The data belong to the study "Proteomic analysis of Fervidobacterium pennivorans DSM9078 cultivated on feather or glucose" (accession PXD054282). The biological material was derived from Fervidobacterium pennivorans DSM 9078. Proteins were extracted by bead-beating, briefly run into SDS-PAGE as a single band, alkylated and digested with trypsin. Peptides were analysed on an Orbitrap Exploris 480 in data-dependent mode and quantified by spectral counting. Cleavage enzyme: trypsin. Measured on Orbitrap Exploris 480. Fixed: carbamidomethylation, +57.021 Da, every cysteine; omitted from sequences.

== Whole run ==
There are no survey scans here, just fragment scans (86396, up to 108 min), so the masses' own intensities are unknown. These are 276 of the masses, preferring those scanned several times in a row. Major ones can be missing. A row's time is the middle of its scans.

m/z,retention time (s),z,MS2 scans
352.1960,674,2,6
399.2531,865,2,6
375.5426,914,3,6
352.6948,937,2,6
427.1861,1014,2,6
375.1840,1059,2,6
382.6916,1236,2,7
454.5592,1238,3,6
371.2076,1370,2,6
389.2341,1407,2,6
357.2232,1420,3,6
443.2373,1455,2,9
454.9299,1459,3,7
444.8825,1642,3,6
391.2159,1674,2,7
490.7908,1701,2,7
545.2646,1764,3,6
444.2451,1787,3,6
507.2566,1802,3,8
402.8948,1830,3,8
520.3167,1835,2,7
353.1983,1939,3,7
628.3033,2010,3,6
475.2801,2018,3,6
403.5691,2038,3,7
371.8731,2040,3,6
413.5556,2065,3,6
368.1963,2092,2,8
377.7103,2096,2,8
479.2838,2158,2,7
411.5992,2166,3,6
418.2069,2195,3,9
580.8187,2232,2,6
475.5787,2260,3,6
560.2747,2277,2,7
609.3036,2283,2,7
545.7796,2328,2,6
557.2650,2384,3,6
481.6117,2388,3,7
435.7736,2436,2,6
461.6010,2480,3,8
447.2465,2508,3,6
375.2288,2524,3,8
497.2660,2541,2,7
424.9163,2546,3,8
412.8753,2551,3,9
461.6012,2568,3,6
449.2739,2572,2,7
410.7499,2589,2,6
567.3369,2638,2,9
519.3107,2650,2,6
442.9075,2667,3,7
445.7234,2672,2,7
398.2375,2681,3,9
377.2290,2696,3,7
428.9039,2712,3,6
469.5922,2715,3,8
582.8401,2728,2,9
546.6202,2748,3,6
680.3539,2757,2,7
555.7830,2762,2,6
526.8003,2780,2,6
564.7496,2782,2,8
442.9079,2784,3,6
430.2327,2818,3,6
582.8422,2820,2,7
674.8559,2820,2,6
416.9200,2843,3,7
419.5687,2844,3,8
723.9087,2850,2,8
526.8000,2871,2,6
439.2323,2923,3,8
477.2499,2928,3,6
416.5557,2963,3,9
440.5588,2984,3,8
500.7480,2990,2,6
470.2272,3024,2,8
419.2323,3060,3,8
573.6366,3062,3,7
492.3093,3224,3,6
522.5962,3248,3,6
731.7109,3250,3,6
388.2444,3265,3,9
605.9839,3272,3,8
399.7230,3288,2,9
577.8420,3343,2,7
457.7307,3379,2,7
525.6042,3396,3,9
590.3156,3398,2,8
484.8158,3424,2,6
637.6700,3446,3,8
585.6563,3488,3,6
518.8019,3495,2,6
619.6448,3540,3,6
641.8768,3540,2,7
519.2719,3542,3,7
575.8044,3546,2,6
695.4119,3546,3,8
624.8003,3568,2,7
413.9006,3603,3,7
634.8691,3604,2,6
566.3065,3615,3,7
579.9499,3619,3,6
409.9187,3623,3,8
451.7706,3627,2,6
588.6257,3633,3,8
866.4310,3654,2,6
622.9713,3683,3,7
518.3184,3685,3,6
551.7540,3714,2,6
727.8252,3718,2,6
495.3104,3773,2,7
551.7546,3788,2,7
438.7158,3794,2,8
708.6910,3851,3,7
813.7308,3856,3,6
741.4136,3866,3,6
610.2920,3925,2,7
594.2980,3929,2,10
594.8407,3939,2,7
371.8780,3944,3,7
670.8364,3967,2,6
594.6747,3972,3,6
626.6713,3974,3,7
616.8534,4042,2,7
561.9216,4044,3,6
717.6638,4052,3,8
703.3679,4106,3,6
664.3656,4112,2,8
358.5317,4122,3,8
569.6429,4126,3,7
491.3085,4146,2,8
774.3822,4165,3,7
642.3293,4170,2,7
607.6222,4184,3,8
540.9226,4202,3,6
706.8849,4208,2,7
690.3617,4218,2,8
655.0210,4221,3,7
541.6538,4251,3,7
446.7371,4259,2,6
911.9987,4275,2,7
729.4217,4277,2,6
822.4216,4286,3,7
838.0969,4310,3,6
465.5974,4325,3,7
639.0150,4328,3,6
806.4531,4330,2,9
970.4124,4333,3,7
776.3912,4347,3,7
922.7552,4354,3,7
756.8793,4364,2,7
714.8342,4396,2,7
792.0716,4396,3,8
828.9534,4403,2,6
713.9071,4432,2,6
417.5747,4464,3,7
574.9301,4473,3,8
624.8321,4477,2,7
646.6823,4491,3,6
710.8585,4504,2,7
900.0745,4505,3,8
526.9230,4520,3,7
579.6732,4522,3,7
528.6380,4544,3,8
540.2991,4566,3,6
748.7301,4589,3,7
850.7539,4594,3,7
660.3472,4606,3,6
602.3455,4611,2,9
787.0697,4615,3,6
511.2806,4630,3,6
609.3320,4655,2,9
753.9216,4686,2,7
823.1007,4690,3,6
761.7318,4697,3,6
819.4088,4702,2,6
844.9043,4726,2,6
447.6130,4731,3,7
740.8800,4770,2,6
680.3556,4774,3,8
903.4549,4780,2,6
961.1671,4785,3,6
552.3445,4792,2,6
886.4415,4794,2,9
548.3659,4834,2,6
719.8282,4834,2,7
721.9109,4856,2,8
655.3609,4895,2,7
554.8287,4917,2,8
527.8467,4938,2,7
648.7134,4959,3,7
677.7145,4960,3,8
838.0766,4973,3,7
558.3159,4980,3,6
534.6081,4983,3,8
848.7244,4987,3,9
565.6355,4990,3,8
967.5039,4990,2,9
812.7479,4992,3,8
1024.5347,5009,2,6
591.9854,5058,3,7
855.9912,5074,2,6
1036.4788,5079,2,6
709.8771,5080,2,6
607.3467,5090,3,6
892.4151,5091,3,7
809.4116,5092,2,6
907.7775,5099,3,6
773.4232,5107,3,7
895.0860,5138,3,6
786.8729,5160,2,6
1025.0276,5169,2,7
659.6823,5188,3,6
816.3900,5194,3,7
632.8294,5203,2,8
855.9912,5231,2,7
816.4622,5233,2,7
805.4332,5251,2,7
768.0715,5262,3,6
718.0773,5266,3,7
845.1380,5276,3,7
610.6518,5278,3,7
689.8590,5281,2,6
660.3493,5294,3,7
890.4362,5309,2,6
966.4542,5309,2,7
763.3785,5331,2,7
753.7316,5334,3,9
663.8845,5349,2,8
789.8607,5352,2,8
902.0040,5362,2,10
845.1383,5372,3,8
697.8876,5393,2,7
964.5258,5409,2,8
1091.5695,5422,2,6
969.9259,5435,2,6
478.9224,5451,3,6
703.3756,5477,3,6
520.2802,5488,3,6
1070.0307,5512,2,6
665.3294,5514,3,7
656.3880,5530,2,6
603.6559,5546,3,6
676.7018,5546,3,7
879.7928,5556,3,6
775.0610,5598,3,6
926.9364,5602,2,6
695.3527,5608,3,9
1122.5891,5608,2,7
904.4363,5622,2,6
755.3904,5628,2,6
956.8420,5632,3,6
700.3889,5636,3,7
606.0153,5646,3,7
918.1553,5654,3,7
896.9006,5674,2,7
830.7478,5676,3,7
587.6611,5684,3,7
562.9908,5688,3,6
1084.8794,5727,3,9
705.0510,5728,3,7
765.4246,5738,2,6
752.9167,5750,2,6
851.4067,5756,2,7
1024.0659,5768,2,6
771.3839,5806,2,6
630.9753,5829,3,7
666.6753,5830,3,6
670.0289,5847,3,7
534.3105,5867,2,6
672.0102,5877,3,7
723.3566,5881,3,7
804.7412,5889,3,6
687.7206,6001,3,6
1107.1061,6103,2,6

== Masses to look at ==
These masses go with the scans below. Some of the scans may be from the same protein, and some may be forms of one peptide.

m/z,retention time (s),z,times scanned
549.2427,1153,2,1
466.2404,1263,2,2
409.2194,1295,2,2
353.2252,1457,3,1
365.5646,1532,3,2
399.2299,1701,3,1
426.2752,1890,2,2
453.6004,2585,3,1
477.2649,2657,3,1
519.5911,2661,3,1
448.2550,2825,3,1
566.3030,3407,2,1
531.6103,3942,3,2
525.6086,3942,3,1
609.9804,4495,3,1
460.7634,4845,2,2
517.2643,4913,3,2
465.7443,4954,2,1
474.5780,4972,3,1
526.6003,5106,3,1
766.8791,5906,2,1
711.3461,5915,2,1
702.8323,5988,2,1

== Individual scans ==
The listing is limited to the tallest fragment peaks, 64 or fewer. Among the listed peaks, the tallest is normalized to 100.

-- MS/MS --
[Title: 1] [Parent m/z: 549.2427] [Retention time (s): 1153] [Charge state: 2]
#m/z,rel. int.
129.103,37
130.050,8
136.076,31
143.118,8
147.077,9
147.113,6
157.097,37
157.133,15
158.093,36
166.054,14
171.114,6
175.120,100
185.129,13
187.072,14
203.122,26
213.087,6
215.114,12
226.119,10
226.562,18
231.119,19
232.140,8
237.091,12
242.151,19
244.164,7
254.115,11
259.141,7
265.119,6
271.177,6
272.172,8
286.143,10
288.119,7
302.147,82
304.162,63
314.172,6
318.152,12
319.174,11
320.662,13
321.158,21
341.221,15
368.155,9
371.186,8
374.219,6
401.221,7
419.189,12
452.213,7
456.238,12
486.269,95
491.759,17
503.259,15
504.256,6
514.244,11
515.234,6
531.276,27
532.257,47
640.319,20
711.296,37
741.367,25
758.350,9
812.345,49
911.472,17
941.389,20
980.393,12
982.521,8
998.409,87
Matched peaks: 175.120 [y1 +R], 304.162 [y2 +E], 419.189 [y3 +D], 711.296 [y5 +YE], 812.345 [y6 +T], 941.389 [y7 +E], 998.409 [y8 +G], 157.097 [b2 +VG], 286.143 [b3 +E], 158.093 [y1-NH3], 980.393 [y8-H2O], 129.103 [a2], 187.072 [int GE], 265.119 [int TY], 288.119 [int GET], 136.076 [Y immonium]
Candidate sequences:
- VGETYEDER, confident
Source protein: CBS domain-containing protein (Ferpe_1130, H9UCI8)

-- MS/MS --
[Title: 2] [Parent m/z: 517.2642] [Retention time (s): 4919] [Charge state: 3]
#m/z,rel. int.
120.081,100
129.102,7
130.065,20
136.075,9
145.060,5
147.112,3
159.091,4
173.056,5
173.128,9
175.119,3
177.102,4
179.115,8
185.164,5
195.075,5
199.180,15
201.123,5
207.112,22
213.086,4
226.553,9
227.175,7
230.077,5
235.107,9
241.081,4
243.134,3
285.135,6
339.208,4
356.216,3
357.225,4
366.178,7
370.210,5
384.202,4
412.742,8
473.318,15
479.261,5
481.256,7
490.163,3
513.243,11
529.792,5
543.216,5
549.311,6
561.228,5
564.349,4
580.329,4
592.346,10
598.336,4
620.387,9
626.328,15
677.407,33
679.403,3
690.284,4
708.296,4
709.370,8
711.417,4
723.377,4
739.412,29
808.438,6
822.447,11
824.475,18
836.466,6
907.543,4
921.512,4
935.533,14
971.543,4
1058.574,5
Matched peaks: 147.112 [y1 +K], 473.318 [y4 +GIR], 620.387 [y5 +F], 677.407 [y6 +G], 339.208 [y6²⁺], 824.475 [y7 +F], 412.742 [y7²⁺], 971.543 [y8 +F], 1058.574 [y9 +S], 529.792 [y9²⁺], 129.102 [y1-H2O], 241.081 [b2-NH3], 561.228 [b5-H2O], 708.296 [b6-H2O], 120.081 [F immonium]
Candidate sequences:
- QESFSFFGFGIRK, confident
Source protein: ClpP class periplasmic serine protease (Ferpe_1168, H9UCM2)

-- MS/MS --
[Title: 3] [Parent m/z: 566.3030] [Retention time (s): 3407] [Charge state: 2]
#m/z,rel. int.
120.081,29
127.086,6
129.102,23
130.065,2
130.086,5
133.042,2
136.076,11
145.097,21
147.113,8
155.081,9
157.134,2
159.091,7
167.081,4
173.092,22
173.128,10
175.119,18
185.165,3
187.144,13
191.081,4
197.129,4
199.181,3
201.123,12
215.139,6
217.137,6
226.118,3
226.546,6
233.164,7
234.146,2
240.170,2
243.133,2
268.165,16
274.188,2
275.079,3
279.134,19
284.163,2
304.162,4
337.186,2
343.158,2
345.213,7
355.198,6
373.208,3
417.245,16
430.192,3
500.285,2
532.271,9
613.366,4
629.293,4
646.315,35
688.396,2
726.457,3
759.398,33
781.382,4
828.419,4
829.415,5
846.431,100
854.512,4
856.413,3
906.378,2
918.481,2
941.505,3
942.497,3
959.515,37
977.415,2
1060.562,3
Matched peaks: 175.119 [y1 +R], 304.162 [y2 +E], 417.245 [y3 +I], 532.271 [y4 +D], 646.315 [y5 +N], 759.398 [y6 +L], 846.431 [y7 +S], 959.515 [y8 +L], 1060.562 [y9 +T], 173.092 [b2 +AT], 373.208 [b4 +LS], 629.293 [y5-NH3], 828.419 [y7-H2O], 941.505 [y8-H2O], 155.081 [b2-H2O], 268.165 [b3-H2O], 355.198 [b4-H2O], 145.097 [a2], 345.213 [a4], 173.128 [int LS-CO], 187.144 [int TL-CO], 197.129 [int TL-H2O], 201.123 [int LS], 215.139 [int TL], 243.133 [int IE], 343.158 [int LND], 430.192 [int SLND]
Candidate sequences:
- ATLSLNDIER, confident
Source protein: CBS domain-containing protein (Ferpe_1130, H9UCI8)

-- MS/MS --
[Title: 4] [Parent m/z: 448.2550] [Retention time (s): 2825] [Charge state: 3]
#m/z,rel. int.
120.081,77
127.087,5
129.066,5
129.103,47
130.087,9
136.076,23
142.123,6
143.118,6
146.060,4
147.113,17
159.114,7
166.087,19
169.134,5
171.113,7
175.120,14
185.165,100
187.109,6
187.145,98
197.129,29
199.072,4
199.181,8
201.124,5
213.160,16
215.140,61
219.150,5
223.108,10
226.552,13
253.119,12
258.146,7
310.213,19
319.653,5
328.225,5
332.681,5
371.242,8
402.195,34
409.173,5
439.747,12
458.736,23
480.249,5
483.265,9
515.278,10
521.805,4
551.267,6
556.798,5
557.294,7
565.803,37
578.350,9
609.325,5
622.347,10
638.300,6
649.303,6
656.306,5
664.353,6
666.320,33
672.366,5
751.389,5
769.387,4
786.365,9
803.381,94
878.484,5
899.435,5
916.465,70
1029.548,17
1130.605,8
Matched peaks: 166.087 [y1 +F], 253.119 [y2 +S], 666.320 [y5 +RQE], 803.381 [y6 +H], 402.195 [y6²⁺], 916.465 [y7 +I], 458.736 [y7²⁺], 1029.548 [y8 +L], 515.278 [y8²⁺], 1130.605 [y9 +T], 565.803 [y9²⁺], 622.347 [y10²⁺ +I], 213.160 [b2 +VI], 899.435 [y7-NH3], 556.798 [y9-H2O²⁺], 557.294 [y9-NH3²⁺], 185.165 [a2], 187.145 [int IT-CO], 197.129 [int IT-H2O], 215.140 [int IT], 310.213 [int ITL-H2O], 328.225 [int ITL], 551.267 [int HRQE], 120.081 [F immonium]
Candidate sequences:
- VITLIHRQESF, confident
Source protein: ClpP class periplasmic serine protease (Ferpe_1168, H9UCM2)

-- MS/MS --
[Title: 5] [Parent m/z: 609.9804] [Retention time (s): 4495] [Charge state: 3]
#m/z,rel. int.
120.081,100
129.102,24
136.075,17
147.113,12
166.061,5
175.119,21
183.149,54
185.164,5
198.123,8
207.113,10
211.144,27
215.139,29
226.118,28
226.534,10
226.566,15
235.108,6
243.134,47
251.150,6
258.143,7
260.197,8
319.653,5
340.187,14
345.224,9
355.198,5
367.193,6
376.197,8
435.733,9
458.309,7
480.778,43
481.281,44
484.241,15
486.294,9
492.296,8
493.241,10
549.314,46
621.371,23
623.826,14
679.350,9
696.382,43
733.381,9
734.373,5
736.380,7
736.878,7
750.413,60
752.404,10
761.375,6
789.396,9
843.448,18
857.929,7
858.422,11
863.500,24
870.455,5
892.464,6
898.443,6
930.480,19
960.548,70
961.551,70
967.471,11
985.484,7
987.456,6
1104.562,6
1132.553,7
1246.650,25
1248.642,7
Matched peaks: 175.119 [y1 +R], 345.224 [y3 +GI], 492.296 [y4 +F], 549.314 [y5 +G], 696.382 [y6 +F], 843.448 [y7 +F], 930.480 [y8 +S], 789.396 [y13²⁺], 857.929 [y14²⁺ +H], 251.150 [b2 +IH], 376.197 [b6²⁺], 985.484 [b8 +FS], 493.241 [b8²⁺], 1132.553 [b9 +F], 679.350 [y6-NH3], 733.381 [b6-H2O], 367.193 [b6-H2O²⁺], 967.471 [b8-H2O], 484.241 [b8-H2O²⁺], 1104.562 [a9], 120.081 [F immonium]
Candidate sequences:
- IHRQESFSFFGFGIR, confident
Source protein: ClpP class periplasmic serine protease (Ferpe_1168, H9UCM2)

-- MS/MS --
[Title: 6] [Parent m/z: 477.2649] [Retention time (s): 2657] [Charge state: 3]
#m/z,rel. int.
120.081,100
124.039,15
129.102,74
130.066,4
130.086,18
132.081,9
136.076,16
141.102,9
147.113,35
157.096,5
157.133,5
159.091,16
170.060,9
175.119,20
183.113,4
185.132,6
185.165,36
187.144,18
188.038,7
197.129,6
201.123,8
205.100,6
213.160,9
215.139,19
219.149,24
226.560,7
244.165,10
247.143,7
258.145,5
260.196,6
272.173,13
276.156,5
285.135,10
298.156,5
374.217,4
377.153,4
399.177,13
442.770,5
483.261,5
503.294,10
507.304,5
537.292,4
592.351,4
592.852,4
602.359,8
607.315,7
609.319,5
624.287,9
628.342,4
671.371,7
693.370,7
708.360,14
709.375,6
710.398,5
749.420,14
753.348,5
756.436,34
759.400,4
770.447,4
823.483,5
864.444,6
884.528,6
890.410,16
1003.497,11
Matched peaks: 753.348 [y6], 890.410 [y7 +H], 1003.497 [y8 +I], 609.319 [y10²⁺ +TL], 213.160 [b2 +VI], 185.165 [a2], 120.081 [F immonium]
Candidate sequences:
- VITLIHRQESFS, possible
Source protein: ClpP class periplasmic serine protease (Ferpe_1168, H9UCM2), if the peptide is right

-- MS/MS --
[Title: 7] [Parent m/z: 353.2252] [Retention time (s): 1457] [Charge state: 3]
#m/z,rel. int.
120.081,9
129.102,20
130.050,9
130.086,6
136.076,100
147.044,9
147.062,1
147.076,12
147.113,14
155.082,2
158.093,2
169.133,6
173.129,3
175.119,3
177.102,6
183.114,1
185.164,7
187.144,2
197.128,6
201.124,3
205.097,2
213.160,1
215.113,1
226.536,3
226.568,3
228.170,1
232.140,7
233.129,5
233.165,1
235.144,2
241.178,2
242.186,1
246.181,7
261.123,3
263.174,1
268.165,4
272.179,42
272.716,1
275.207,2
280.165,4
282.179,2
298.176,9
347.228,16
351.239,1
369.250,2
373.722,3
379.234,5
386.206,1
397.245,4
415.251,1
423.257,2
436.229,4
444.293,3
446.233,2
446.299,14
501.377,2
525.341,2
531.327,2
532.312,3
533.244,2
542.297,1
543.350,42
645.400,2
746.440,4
Matched peaks: 147.113 [y1 +K], 532.312 [y4 +KQE], 645.400 [y5 +I], 746.440 [y6 +T], 373.722 [y6²⁺], 423.257 [y7²⁺ +V], 213.160 [b2 +VL], 129.102 [y1-H2O], 130.086 [y1-NH3], 386.206 [y3-H2O], 185.164 [a2], 347.228 [precursor-H2O³⁺]
Candidate sequences:
- VLVTIKQEK, probable
Source protein: CBS domain-containing protein (Ferpe_1130, H9UCI8)

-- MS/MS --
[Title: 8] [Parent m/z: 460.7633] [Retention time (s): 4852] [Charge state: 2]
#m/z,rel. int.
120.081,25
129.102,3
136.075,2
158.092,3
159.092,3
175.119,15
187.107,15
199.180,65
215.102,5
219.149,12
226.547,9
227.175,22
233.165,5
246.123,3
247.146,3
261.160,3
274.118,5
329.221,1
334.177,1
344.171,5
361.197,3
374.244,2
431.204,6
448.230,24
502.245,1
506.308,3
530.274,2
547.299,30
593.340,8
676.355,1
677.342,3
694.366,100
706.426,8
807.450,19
Matched peaks: 175.119 [y1 +R], 506.308 [y4 +FIA], 593.340 [y5 +S], 706.426 [y6 +L], 215.102 [b2 +DV], 158.092 [y1-NH3], 187.107 [a2], 120.081 [F immonium]
Candidate sequences:
- DVLSFIAR, confident
Source protein: CBS domain-containing protein (Ferpe_1130, H9UCI8)
Another precursor seems to contribute: LLFVSWR/2 at m/z 460.77, with 227.175 [b2], 361.197 [y2], 374.244 [b3], 448.230 [y3], 547.299 [y4], 694.366 [y5], 807.450 [y6]

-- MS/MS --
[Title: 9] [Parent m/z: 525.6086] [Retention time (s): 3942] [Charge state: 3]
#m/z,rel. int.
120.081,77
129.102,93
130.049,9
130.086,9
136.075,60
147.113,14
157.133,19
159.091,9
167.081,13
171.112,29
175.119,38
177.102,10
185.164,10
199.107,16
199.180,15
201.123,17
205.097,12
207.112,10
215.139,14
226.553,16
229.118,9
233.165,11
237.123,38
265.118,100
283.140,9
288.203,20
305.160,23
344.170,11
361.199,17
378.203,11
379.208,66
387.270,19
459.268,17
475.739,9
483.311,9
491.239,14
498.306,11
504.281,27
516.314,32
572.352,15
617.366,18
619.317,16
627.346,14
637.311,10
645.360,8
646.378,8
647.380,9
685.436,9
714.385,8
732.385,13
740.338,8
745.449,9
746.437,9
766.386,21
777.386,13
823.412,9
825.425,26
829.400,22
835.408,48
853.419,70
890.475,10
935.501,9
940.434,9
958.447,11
Matched peaks: no ion series assigned
Candidate sequences: not identified

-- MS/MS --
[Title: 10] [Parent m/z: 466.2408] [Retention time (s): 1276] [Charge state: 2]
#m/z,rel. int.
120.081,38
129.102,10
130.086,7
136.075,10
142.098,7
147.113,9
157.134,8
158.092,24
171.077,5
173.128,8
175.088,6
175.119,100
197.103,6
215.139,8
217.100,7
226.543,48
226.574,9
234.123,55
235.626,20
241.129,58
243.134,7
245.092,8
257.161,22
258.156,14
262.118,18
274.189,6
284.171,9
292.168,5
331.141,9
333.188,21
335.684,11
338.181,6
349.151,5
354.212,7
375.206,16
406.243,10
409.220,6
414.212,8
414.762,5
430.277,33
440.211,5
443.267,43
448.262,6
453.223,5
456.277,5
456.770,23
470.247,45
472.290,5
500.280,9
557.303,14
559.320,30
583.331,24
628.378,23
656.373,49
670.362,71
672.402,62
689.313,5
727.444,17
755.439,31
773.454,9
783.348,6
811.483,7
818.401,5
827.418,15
Matched peaks: 175.119 [y1 +R], 333.188 [y3 +SA], 470.247 [y4 +H], 235.626 [y4²⁺], 583.331 [y5 +I], 292.168 [y5²⁺], 670.362 [y6 +S], 335.684 [y6²⁺], 409.220 [y7²⁺ +F], 262.118 [b2 +NF], 349.151 [b3 +S], 158.092 [y1-NH3], 453.223 [y4-NH3], 245.092 [b2-NH3], 331.141 [b3-H2O], 234.123 [a2], 338.181 [int SIH], 120.081 [F immonium]
Candidate sequences:
- NFSIHSAR, possible
- NFSLHSAR, possible
Source protein: ClpP class periplasmic serine protease (Ferpe_1168, H9UCM2)
Another precursor seems to contribute: TRLEGVVR/2 at m/z 465.28, with 258.156 [b2], 274.189 [y2], 430.277 [y4], 500.280 [b4], 557.303 [b5], 559.320 [y5], 656.373 [b6], 672.402 [y6], 755.439 [b7]

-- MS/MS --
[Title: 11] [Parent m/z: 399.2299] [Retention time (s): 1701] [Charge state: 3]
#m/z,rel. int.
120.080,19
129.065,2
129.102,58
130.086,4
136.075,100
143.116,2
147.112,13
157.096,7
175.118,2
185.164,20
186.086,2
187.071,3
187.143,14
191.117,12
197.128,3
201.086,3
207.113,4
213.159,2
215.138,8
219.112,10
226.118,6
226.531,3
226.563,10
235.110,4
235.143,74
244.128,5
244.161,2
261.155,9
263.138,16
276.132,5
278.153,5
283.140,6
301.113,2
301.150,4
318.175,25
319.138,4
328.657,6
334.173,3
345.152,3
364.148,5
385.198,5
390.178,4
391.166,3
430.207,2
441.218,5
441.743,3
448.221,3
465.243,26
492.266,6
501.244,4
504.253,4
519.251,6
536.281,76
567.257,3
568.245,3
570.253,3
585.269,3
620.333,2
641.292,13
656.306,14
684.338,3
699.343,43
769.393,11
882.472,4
Relative to scan 4, the neutral mass is about 147.08 Da lighter. Shared peaks include that scan's b2. Moved by the same mass, divided by the ion's charge: scan 4's y5 to 519.251 (y4 here), y6 to 656.306 (y5 here), y6²⁺ to 328.657 (y5²⁺ here), y7 to 769.393 (y6 here), y7²⁺ to 385.198 (y6²⁺ here).
Matched peaks: 519.251 [y4], 656.306 [y5 +H], 328.657 [y5²⁺], 769.393 [y6 +I], 385.198 [y6²⁺], 882.472 [y7 +L], 441.743 [y7²⁺], 492.266 [y8²⁺ +T], 213.159 [b2 +VI], 501.244 [y4-H2O], 185.164 [a2]
Candidate sequences:
- VITLIHRQES, likely
Source protein: ClpP class periplasmic serine protease (Ferpe_1168, H9UCM2), if the peptide is right

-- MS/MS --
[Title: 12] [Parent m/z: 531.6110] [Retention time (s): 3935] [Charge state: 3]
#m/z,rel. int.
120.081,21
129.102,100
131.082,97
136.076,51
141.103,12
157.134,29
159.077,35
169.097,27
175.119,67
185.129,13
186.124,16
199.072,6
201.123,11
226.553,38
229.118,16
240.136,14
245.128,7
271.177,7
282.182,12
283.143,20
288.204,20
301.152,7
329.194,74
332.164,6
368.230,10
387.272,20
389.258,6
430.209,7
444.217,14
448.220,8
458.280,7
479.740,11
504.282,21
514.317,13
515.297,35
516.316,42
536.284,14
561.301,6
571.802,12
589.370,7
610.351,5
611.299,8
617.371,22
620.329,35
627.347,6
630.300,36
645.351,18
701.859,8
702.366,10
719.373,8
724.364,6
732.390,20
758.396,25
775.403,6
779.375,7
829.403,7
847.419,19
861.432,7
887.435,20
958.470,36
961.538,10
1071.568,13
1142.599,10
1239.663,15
Matched peaks: 175.119 [y1 +R], 288.204 [y2 +L], 387.272 [y3 +V], 516.316 [y4 +E], 645.351 [y5 +E], 732.390 [y6 +S], 847.419 [y7 +D], 389.258 [b3 +KFI], 504.282 [b4 +D], 617.371 [b5 +I], 861.432 [b7 +ED], 271.177 [y2-NH3], 627.347 [y5-H2O], 829.403 [y7-H2O], 186.124 [b3-H2O²⁺], 589.370 [a5], 120.081 [F immonium]
Candidate sequences:
- KFIDIEDSEEVLR, confident
Source protein: ClpP class periplasmic serine protease (Ferpe_1168, H9UCM2)

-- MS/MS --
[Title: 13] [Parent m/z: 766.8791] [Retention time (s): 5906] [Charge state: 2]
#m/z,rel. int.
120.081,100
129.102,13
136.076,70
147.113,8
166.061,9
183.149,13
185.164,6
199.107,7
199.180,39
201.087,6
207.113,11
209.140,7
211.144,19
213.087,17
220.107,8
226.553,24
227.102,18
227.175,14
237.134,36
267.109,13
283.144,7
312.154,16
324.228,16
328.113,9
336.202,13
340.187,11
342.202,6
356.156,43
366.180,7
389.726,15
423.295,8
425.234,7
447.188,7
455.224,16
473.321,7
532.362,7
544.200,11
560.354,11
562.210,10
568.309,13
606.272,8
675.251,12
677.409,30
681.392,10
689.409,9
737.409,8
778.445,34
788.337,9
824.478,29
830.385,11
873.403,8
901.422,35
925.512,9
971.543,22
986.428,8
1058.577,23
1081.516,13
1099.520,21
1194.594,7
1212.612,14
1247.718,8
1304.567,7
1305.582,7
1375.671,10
Relative to scan 2, this peptide measures about 17.03 Da lighter. Shared peaks include scan 2's y1, y4, y6, y7, y8 and y9.
Matched peaks: 147.113 [y1 +K], 473.321 [y4 +GIR], 677.409 [y6 +GF], 824.478 [y7 +F], 971.543 [y8 +F], 1058.577 [y9 +S], 328.113 [b3 +[Gln->pyro-Glu]-QES], 562.210 [b5 +FS], 129.102 [y1-H2O], 544.200 [b5-H2O], 213.087 [a2], 120.081 [F immonium]
Candidate sequences:
- [Gln->pyro-Glu]-QESFSFFGFGIRK, confident
Source protein: ClpP class periplasmic serine protease (Ferpe_1168, H9UCM2)

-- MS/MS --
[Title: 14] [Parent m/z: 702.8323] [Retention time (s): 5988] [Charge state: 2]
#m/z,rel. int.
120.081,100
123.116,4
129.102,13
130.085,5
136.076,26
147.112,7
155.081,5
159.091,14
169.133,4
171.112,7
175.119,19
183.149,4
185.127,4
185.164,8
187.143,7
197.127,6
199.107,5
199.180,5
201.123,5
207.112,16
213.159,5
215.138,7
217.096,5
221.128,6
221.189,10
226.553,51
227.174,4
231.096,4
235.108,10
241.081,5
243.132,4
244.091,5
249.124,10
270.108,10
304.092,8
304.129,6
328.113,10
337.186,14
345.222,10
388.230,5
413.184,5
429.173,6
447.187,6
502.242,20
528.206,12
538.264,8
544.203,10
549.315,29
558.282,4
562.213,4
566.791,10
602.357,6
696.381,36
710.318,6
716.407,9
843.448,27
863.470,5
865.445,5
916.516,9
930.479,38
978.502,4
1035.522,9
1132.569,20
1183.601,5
Against scan 13, the neutral mass is about 128.09 Da lighter. Shared peaks include scan 13's b3 and b5. Shifted by that mass: scan 13's y4 to 345.222 (y3 here), y6 to 549.315 (y5 here), y7 to 696.381 (y6 here), y8 to 843.448 (y7 here), y9 to 930.479 (y8 here).
Matched peaks: 175.119 [y1 +R], 345.222 [y3 +GI], 549.315 [y5 +GF], 696.381 [y6 +F], 843.448 [y7 +F], 930.479 [y8 +S], 241.081 [b2 +[Gln->pyro-Glu]-QE], 328.113 [b3 +S], 562.213 [b5 +FS], 544.203 [b5-H2O], 120.081 [F immonium]
Candidate sequences:
- [Gln->pyro-Glu]-QESFSFFGFGIR, confident
Source protein: ClpP class periplasmic serine protease (Ferpe_1168, H9UCM2)

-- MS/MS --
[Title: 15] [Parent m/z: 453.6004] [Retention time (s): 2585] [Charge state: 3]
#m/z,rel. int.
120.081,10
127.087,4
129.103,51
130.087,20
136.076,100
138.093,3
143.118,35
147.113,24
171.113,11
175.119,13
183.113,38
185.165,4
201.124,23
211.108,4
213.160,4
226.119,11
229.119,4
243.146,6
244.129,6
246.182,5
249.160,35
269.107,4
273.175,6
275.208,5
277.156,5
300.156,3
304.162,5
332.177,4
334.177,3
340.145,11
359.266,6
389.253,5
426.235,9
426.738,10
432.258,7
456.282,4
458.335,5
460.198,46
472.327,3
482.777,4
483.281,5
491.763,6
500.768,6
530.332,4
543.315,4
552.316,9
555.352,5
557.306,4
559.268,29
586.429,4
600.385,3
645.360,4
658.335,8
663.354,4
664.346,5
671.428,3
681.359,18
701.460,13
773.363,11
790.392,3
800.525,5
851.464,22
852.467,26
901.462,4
Matched peaks: 147.113 [y1 +K], 246.182 [y2 +V], 359.266 [y3 +L], 458.335 [y4 +V], 586.429 [y5 +K], 701.460 [y6 +D], 800.525 [y7 +V], 460.198 [b4], 559.268 [b5 +V], 658.335 [b6 +V], 773.363 [b7 +D], 901.462 [b8 +K], 500.768 [b9²⁺ +V], 557.306 [b10²⁺ +L], 129.103 [y1-H2O], 130.087 [y1-NH3], 491.763 [b9-H2O²⁺], 456.282 [int DKVL]
Candidate sequences:
- RGMDVVDKVLVK, confident
Source protein: CBS domain-containing protein (Ferpe_1130, H9UCI8)
Another precursor seems to contribute: EVYIGIEYNKK/3 at m/z 452.58, with 229.119 [b2], 275.208 [y2], 389.253 [y3], 552.316 [y4], 681.359 [y5], 851.464 [y7]

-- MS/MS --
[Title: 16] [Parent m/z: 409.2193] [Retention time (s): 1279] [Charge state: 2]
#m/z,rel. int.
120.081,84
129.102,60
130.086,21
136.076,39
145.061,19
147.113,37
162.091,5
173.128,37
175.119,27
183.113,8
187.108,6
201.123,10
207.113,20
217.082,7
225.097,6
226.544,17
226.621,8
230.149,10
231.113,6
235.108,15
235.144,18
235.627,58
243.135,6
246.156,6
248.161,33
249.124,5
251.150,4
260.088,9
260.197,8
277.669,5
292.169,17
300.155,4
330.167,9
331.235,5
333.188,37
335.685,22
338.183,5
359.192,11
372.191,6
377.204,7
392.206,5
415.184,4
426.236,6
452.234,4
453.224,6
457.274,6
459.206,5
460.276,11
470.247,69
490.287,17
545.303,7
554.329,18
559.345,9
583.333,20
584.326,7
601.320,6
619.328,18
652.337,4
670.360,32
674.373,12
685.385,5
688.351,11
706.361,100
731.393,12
Matched peaks: 175.119 [y1 +R], 246.156 [y2 +A], 333.188 [y3 +S], 470.247 [y4 +H], 235.627 [y4²⁺], 583.333 [y5 +I], 292.169 [y5²⁺], 670.360 [y6 +S], 335.685 [y6²⁺], 235.108 [b2 +FS], 452.234 [y4-H2O], 453.224 [y4-NH3], 226.621 [y4-H2O²⁺], 207.113 [a2], 338.183 [int SIH], 120.081 [F immonium]
Candidate sequences:
- FSIHSAR, possible
- FSLHSAR, possible
Source protein: ClpP class periplasmic serine protease (Ferpe_1168, H9UCM2)

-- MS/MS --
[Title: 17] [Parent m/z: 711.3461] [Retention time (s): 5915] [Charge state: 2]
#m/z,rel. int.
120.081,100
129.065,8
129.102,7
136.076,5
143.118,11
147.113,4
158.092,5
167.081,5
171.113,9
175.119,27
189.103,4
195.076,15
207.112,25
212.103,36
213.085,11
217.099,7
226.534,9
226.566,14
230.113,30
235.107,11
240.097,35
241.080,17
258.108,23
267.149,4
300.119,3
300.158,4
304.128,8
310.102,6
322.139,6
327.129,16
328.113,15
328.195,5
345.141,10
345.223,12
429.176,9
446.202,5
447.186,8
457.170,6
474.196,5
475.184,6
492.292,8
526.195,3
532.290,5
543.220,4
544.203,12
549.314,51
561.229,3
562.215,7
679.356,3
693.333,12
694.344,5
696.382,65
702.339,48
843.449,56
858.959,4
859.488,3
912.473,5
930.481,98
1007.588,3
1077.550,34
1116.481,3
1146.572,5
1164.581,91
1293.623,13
Relative to scan 14, this peptide measures about 17.03 Da heavier. Shared peaks include that scan's y1, y3, y5, y6, y7 and y8. Moved by the same mass: that scan's b2 to 258.108, b3 to 345.141.
Matched peaks: 175.119 [y1 +R], 345.223 [y3 +GI], 492.292 [y4 +F], 549.314 [y5 +G], 696.382 [y6 +F], 843.449 [y7 +F], 930.481 [y8 +S], 1077.550 [y9 +F], 1164.581 [y10 +S], 1293.623 [y11 +E], 258.108 [b2 +QE], 345.141 [b3 +S], 158.092 [y1-NH3], 328.195 [y3-NH3], 532.290 [y5-NH3], 679.356 [y6-NH3], 912.473 [y8-H2O], 1146.572 [y10-H2O], 240.097 [b2-H2O], 241.080 [b2-NH3], 327.129 [b3-H2O], 328.113 [b3-NH3], 474.196 [b4-H2O], 475.184 [b4-NH3], 561.229 [b5-H2O], 562.215 [b5-NH3], 1116.481 [b10-H2O], 230.113 [a2], 702.339 [precursor-H2O²⁺], 143.118 [int GI-CO], 171.113 [int GI], 207.112 [int SF-CO], 235.107 [int SF], 304.128 [int SFS-H2O], 322.139 [int SFS], 120.081 [F immonium]
Candidate sequences:
- QESFSFFGFGIR, confident
Source protein: ClpP class periplasmic serine protease (Ferpe_1168, H9UCM2)

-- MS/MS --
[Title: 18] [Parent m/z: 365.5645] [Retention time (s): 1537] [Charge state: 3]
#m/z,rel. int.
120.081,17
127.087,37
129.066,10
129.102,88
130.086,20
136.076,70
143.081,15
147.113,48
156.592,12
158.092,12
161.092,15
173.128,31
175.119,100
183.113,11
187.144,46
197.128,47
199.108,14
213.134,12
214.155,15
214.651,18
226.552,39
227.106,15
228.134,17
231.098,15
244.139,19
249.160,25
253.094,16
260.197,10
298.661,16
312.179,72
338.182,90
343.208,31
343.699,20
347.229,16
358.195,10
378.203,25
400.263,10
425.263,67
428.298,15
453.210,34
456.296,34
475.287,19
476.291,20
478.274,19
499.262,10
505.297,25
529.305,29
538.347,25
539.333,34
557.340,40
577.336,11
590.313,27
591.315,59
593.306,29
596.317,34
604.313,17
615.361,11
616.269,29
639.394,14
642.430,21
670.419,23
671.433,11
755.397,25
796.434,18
Matched peaks: 175.119 [y1 +R], 312.179 [y2 +H], 156.592 [y2²⁺], 425.263 [y3 +I], 213.134 [y3²⁺], 538.347 [y4 +L], 639.394 [y5 +T], 244.139 [b2 +SR], 343.208 [b3 +V], 456.296 [b4 +I], 557.340 [b5 +T], 670.419 [b6 +L], 158.092 [y1-NH3], 539.333 [b5-H2O], 428.298 [a4], 642.430 [a6]
Candidate sequences:
- SRVITLIHR, confident
Source protein: ClpP class periplasmic serine protease (Ferpe_1168, H9UCM2)

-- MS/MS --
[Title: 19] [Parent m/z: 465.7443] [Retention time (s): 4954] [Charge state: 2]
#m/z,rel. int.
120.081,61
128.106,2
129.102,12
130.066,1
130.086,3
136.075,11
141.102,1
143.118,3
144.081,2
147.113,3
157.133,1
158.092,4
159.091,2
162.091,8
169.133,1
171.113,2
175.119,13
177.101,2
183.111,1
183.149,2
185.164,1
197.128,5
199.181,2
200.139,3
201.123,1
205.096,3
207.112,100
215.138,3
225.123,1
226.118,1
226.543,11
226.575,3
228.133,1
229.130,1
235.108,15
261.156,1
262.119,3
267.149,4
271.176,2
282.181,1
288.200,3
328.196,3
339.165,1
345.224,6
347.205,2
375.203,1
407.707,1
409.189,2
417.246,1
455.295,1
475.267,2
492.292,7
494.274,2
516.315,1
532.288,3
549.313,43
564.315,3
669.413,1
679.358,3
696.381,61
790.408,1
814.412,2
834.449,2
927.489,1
Relative to scan 17, the neutral mass is about 491.20 Da lighter. The peaks in common include that scan's y1, y3, y4, y5 and y6.
Matched peaks: 175.119 [y1 +R], 288.200 [y2 +I], 345.224 [y3 +G], 492.292 [y4 +F], 549.313 [y5 +G], 696.381 [y6 +F], 235.108 [b2 +SF], 158.092 [y1-NH3], 271.176 [y2-NH3], 328.196 [y3-NH3], 475.267 [y4-NH3], 532.288 [y5-NH3], 679.358 [y6-NH3], 207.112 [a2], 143.118 [int GI-CO], 171.113 [int GI], 177.101 [int FG-CO], 205.096 [int FG], 262.119 [int GFG], 375.203 [int GFGI], 409.189 [int FGFG], 120.081 [F immonium]
Candidate sequences:
- SFFGFGIR, confident
Source protein: ClpP class periplasmic serine protease (Ferpe_1168, H9UCM2)

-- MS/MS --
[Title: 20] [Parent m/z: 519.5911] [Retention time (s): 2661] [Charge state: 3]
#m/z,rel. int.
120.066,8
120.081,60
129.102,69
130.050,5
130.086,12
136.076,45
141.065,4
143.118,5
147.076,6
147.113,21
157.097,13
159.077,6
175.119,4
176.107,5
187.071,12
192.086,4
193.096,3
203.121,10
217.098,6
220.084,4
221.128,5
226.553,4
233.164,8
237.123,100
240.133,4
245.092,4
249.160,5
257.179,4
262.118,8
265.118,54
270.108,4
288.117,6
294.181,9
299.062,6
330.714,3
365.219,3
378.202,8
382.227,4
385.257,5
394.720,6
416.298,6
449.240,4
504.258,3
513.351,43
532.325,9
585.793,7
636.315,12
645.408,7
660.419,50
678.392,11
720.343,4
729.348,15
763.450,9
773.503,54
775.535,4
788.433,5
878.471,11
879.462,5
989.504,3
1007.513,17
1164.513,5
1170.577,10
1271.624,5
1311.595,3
Against scan 1, the neutral mass is about 459.28 Da heavier. Recurring here: that scan's b2. Shifted by that mass: that scan's y2 to 763.450 (y6 here), y3 to 878.471 (y7 here), y5 to 1170.577 (y9 here), y6 to 1271.624 (y10 here).
Matched peaks: 147.113 [y1 +K], 294.181 [y2 +F], 365.219 [y3 +A], 763.450 [y6 +ERI], 382.227 [y6²⁺], 878.471 [y7 +D], 1007.513 [y8 +E], 504.258 [y8²⁺], 1170.577 [y9 +Y], 585.793 [y9²⁺], 1271.624 [y10 +T], 636.315 [y10²⁺], 729.348 [y12²⁺ +GE], 157.097 [b2 +VG], 130.086 [y1-NH3], 989.504 [y8-H2O], 720.343 [y12-H2O²⁺], 129.102 [a2], 270.108 [int GET-H2O], 288.117 [int GET], 120.081 [F immonium], 136.076 [Y immonium]
Candidate sequences:
- VGETYEDERIAFK, confident
Source protein: CBS domain-containing protein (Ferpe_1130, H9UCI8)
Another precursor seems to contribute: TYIFPIRK/2 at m/z 519.31, with 265.118 [b2], 378.202 [b3], 416.298 [y3], 513.351 [y4], 660.419 [y5], 773.503 [y6]

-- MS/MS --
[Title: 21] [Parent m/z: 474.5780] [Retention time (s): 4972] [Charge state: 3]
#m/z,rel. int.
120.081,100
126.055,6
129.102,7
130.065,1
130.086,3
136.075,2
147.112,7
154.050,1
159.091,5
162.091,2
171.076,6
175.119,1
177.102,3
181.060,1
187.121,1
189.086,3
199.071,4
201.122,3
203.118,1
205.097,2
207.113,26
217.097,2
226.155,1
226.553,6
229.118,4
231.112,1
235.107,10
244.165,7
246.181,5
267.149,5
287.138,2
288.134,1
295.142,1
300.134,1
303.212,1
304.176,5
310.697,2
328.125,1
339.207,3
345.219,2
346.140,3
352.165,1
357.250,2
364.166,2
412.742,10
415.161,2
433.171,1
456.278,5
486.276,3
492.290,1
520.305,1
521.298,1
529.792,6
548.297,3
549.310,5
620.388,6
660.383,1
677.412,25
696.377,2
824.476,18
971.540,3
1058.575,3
Compared with scan 2, this peptide measures about 128.06 Da lighter. Recurring here: that scan's y5, y6, y6²⁺, y7, y7²⁺, y8, y9 and y9²⁺.
Matched peaks: 147.112 [y1 +K], 303.212 [y2 +R], 620.388 [y5 +FGI], 310.697 [y5²⁺], 677.412 [y6 +G], 339.207 [y6²⁺], 824.476 [y7 +F], 412.742 [y7²⁺], 971.540 [y8 +F], 486.276 [y8²⁺], 1058.575 [y9 +S], 529.792 [y9²⁺], 129.102 [y1-H2O], 130.086 [y1-NH3], 660.383 [y6-NH3], 199.071 [b2-H2O], 346.140 [b3-H2O], 433.171 [b4-H2O], 189.086 [a2], 177.102 [int FG-CO], 205.097 [int FG], 207.113 [int SF-CO], 217.097 [int SF-H2O], 235.107 [int SF], 267.149 [int FF-CO], 295.142 [int FF], 352.165 [int FFG], 120.081 [F immonium]
Candidate sequences:
- ESFSFFGFGIRK, confident
Source protein: ClpP class periplasmic serine protease (Ferpe_1168, H9UCM2)

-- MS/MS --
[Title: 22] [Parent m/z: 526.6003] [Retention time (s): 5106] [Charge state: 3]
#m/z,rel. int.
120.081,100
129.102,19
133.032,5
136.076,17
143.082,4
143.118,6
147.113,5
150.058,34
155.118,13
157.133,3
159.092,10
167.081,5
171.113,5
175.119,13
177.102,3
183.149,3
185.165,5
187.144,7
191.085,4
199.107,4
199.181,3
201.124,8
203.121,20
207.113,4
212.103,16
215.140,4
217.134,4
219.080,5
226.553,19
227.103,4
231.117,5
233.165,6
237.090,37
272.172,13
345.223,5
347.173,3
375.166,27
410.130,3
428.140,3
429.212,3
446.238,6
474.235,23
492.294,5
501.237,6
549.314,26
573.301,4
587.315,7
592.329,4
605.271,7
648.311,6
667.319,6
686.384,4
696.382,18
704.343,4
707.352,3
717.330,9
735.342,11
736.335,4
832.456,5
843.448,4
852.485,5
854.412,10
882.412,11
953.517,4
Compared with scan 17, the neutral mass is about 156.10 Da heavier. The peaks in common include that scan's y1, y3, y4, y5, y6 and y7. Moved by the same mass: that scan's b3 to 501.237 (b4 here).
Matched peaks: 175.119 [y1 +R], 345.223 [y3 +GI], 492.294 [y4 +F], 549.314 [y5 +G], 696.382 [y6 +F], 843.448 [y7 +F], 501.237 [b4], 648.311 [b5 +F], 735.342 [b6 +S], 882.412 [b7 +F], 717.330 [b6-H2O], 707.352 [a6], 854.412 [a7], 120.081 [F immonium]
Candidate sequences:
- RQESFSFFGFGIR, confident
Source protein: ClpP class periplasmic serine protease (Ferpe_1168, H9UCM2)

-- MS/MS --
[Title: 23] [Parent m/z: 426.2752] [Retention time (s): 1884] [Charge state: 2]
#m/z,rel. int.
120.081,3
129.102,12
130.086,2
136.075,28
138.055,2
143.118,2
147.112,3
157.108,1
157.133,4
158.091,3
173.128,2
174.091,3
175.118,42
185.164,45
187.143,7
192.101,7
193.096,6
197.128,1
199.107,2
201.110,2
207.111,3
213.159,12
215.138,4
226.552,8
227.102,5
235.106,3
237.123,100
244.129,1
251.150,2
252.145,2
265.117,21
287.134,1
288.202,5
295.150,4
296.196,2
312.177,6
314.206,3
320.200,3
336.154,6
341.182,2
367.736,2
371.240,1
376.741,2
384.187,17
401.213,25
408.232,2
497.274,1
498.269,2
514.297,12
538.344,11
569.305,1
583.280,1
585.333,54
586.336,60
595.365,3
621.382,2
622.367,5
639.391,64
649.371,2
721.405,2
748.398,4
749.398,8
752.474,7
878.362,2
Against scan 18, this peptide measures about 243.14 Da lighter. The peaks in common include scan 18's y1, y2, y4 and y5. Moved by the same mass: scan 18's b4 to 213.159 (b2 here), b5 to 314.206 (b3 here).
Matched peaks: 175.118 [y1 +R], 312.177 [y2 +H], 538.344 [y4 +LI], 639.391 [y5 +T], 320.200 [y5²⁺], 752.474 [y6 +I], 376.741 [y6²⁺], 213.159 [b2 +VI], 314.206 [b3 +T], 157.108 [y1-H2O], 158.091 [y1-NH3], 295.150 [y2-NH3], 408.232 [y3-NH3], 621.382 [y5-H2O], 622.367 [y5-NH3], 367.736 [y6-H2O²⁺], 296.196 [b3-H2O], 185.164 [a2]
Candidate sequences:
- VITLIHR, probable
- VLTILHR, unlikely
Source protein: ClpP class periplasmic serine protease (Ferpe_1168, H9UCM2)
Another precursor seems to contribute: TYALPER/2 at m/z 425.23, with 265.117 [b2], 336.154 [b3], 401.213 [y3], 514.297 [y4], 585.333 [y5], 748.398 [y6]

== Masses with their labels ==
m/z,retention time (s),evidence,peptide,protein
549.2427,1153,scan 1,VGETYEDER,CBS domain-containing protein (H9UCI8)
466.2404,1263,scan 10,NFSIHSAR (I or L uncertain),ClpP class periplasmic serine protease (H9UCM2)
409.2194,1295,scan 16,FSIHSAR (I or L uncertain),ClpP class periplasmic serine protease (H9UCM2)
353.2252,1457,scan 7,VLVTIKQEK,CBS domain-containing protein (H9UCI8)
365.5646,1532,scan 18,SRVITLIHR,ClpP class periplasmic serine protease (H9UCM2)
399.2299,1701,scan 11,VITLIHRQES (uncertain),"ClpP class periplasmic serine protease (H9UCM2), if the peptide is right"
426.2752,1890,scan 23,VITLIHR,ClpP class periplasmic serine protease (H9UCM2)
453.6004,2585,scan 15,RGMDVVDKVLVK,CBS domain-containing protein (H9UCI8)
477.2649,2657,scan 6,VITLIHRQESFS (only a guess),"ClpP class periplasmic serine protease (H9UCM2), if the peptide is right"
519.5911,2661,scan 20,VGETYEDERIAFK,CBS domain-containing protein (H9UCI8)
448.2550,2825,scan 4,VITLIHRQESF,ClpP class periplasmic serine protease (H9UCM2)
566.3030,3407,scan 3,ATLSLNDIER,CBS domain-containing protein (H9UCI8)
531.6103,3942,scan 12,KFIDIEDSEEVLR,ClpP class periplasmic serine protease (H9UCM2)
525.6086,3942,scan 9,unassigned,-
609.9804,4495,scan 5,IHRQESFSFFGFGIR,ClpP class periplasmic serine protease (H9UCM2)
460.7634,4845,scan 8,DVLSFIAR,CBS domain-containing protein (H9UCI8)
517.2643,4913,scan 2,QESFSFFGFGIRK,ClpP class periplasmic serine protease (H9UCM2)
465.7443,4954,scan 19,SFFGFGIR,ClpP class periplasmic serine protease (H9UCM2)
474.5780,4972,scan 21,ESFSFFGFGIRK,ClpP class periplasmic serine protease (H9UCM2)
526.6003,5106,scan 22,RQESFSFFGFGIR,ClpP class periplasmic serine protease (H9UCM2)
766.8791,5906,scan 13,[Gln->pyro-Glu]-QESFSFFGFGIRK,ClpP class periplasmic serine protease (H9UCM2)
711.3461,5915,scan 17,QESFSFFGFGIR,ClpP class periplasmic serine protease (H9UCM2)
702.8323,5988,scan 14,[Gln->pyro-Glu]-QESFSFFGFGIR,ClpP class periplasmic serine protease (H9UCM2)

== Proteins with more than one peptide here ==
- Scans 1, 3, 7, 8, 15 and 20: 6 peptides of CBS domain-containing protein (Ferpe_1130, H9UCI8). These scans cover residues 259-278, 358-367, 395-407 and 419-427 of its 442 residues.
- Scans 2, 4, 5, 10, 12, 13, 14, 16, 17, 18, 19, 21, 22 and 23: 12 peptides of ClpP class periplasmic serine protease (Ferpe_1168, H9UCM2). These scans cover residues 27-34 and 47-80 of its 275 residues. Scans 6 and 11 may belong here too.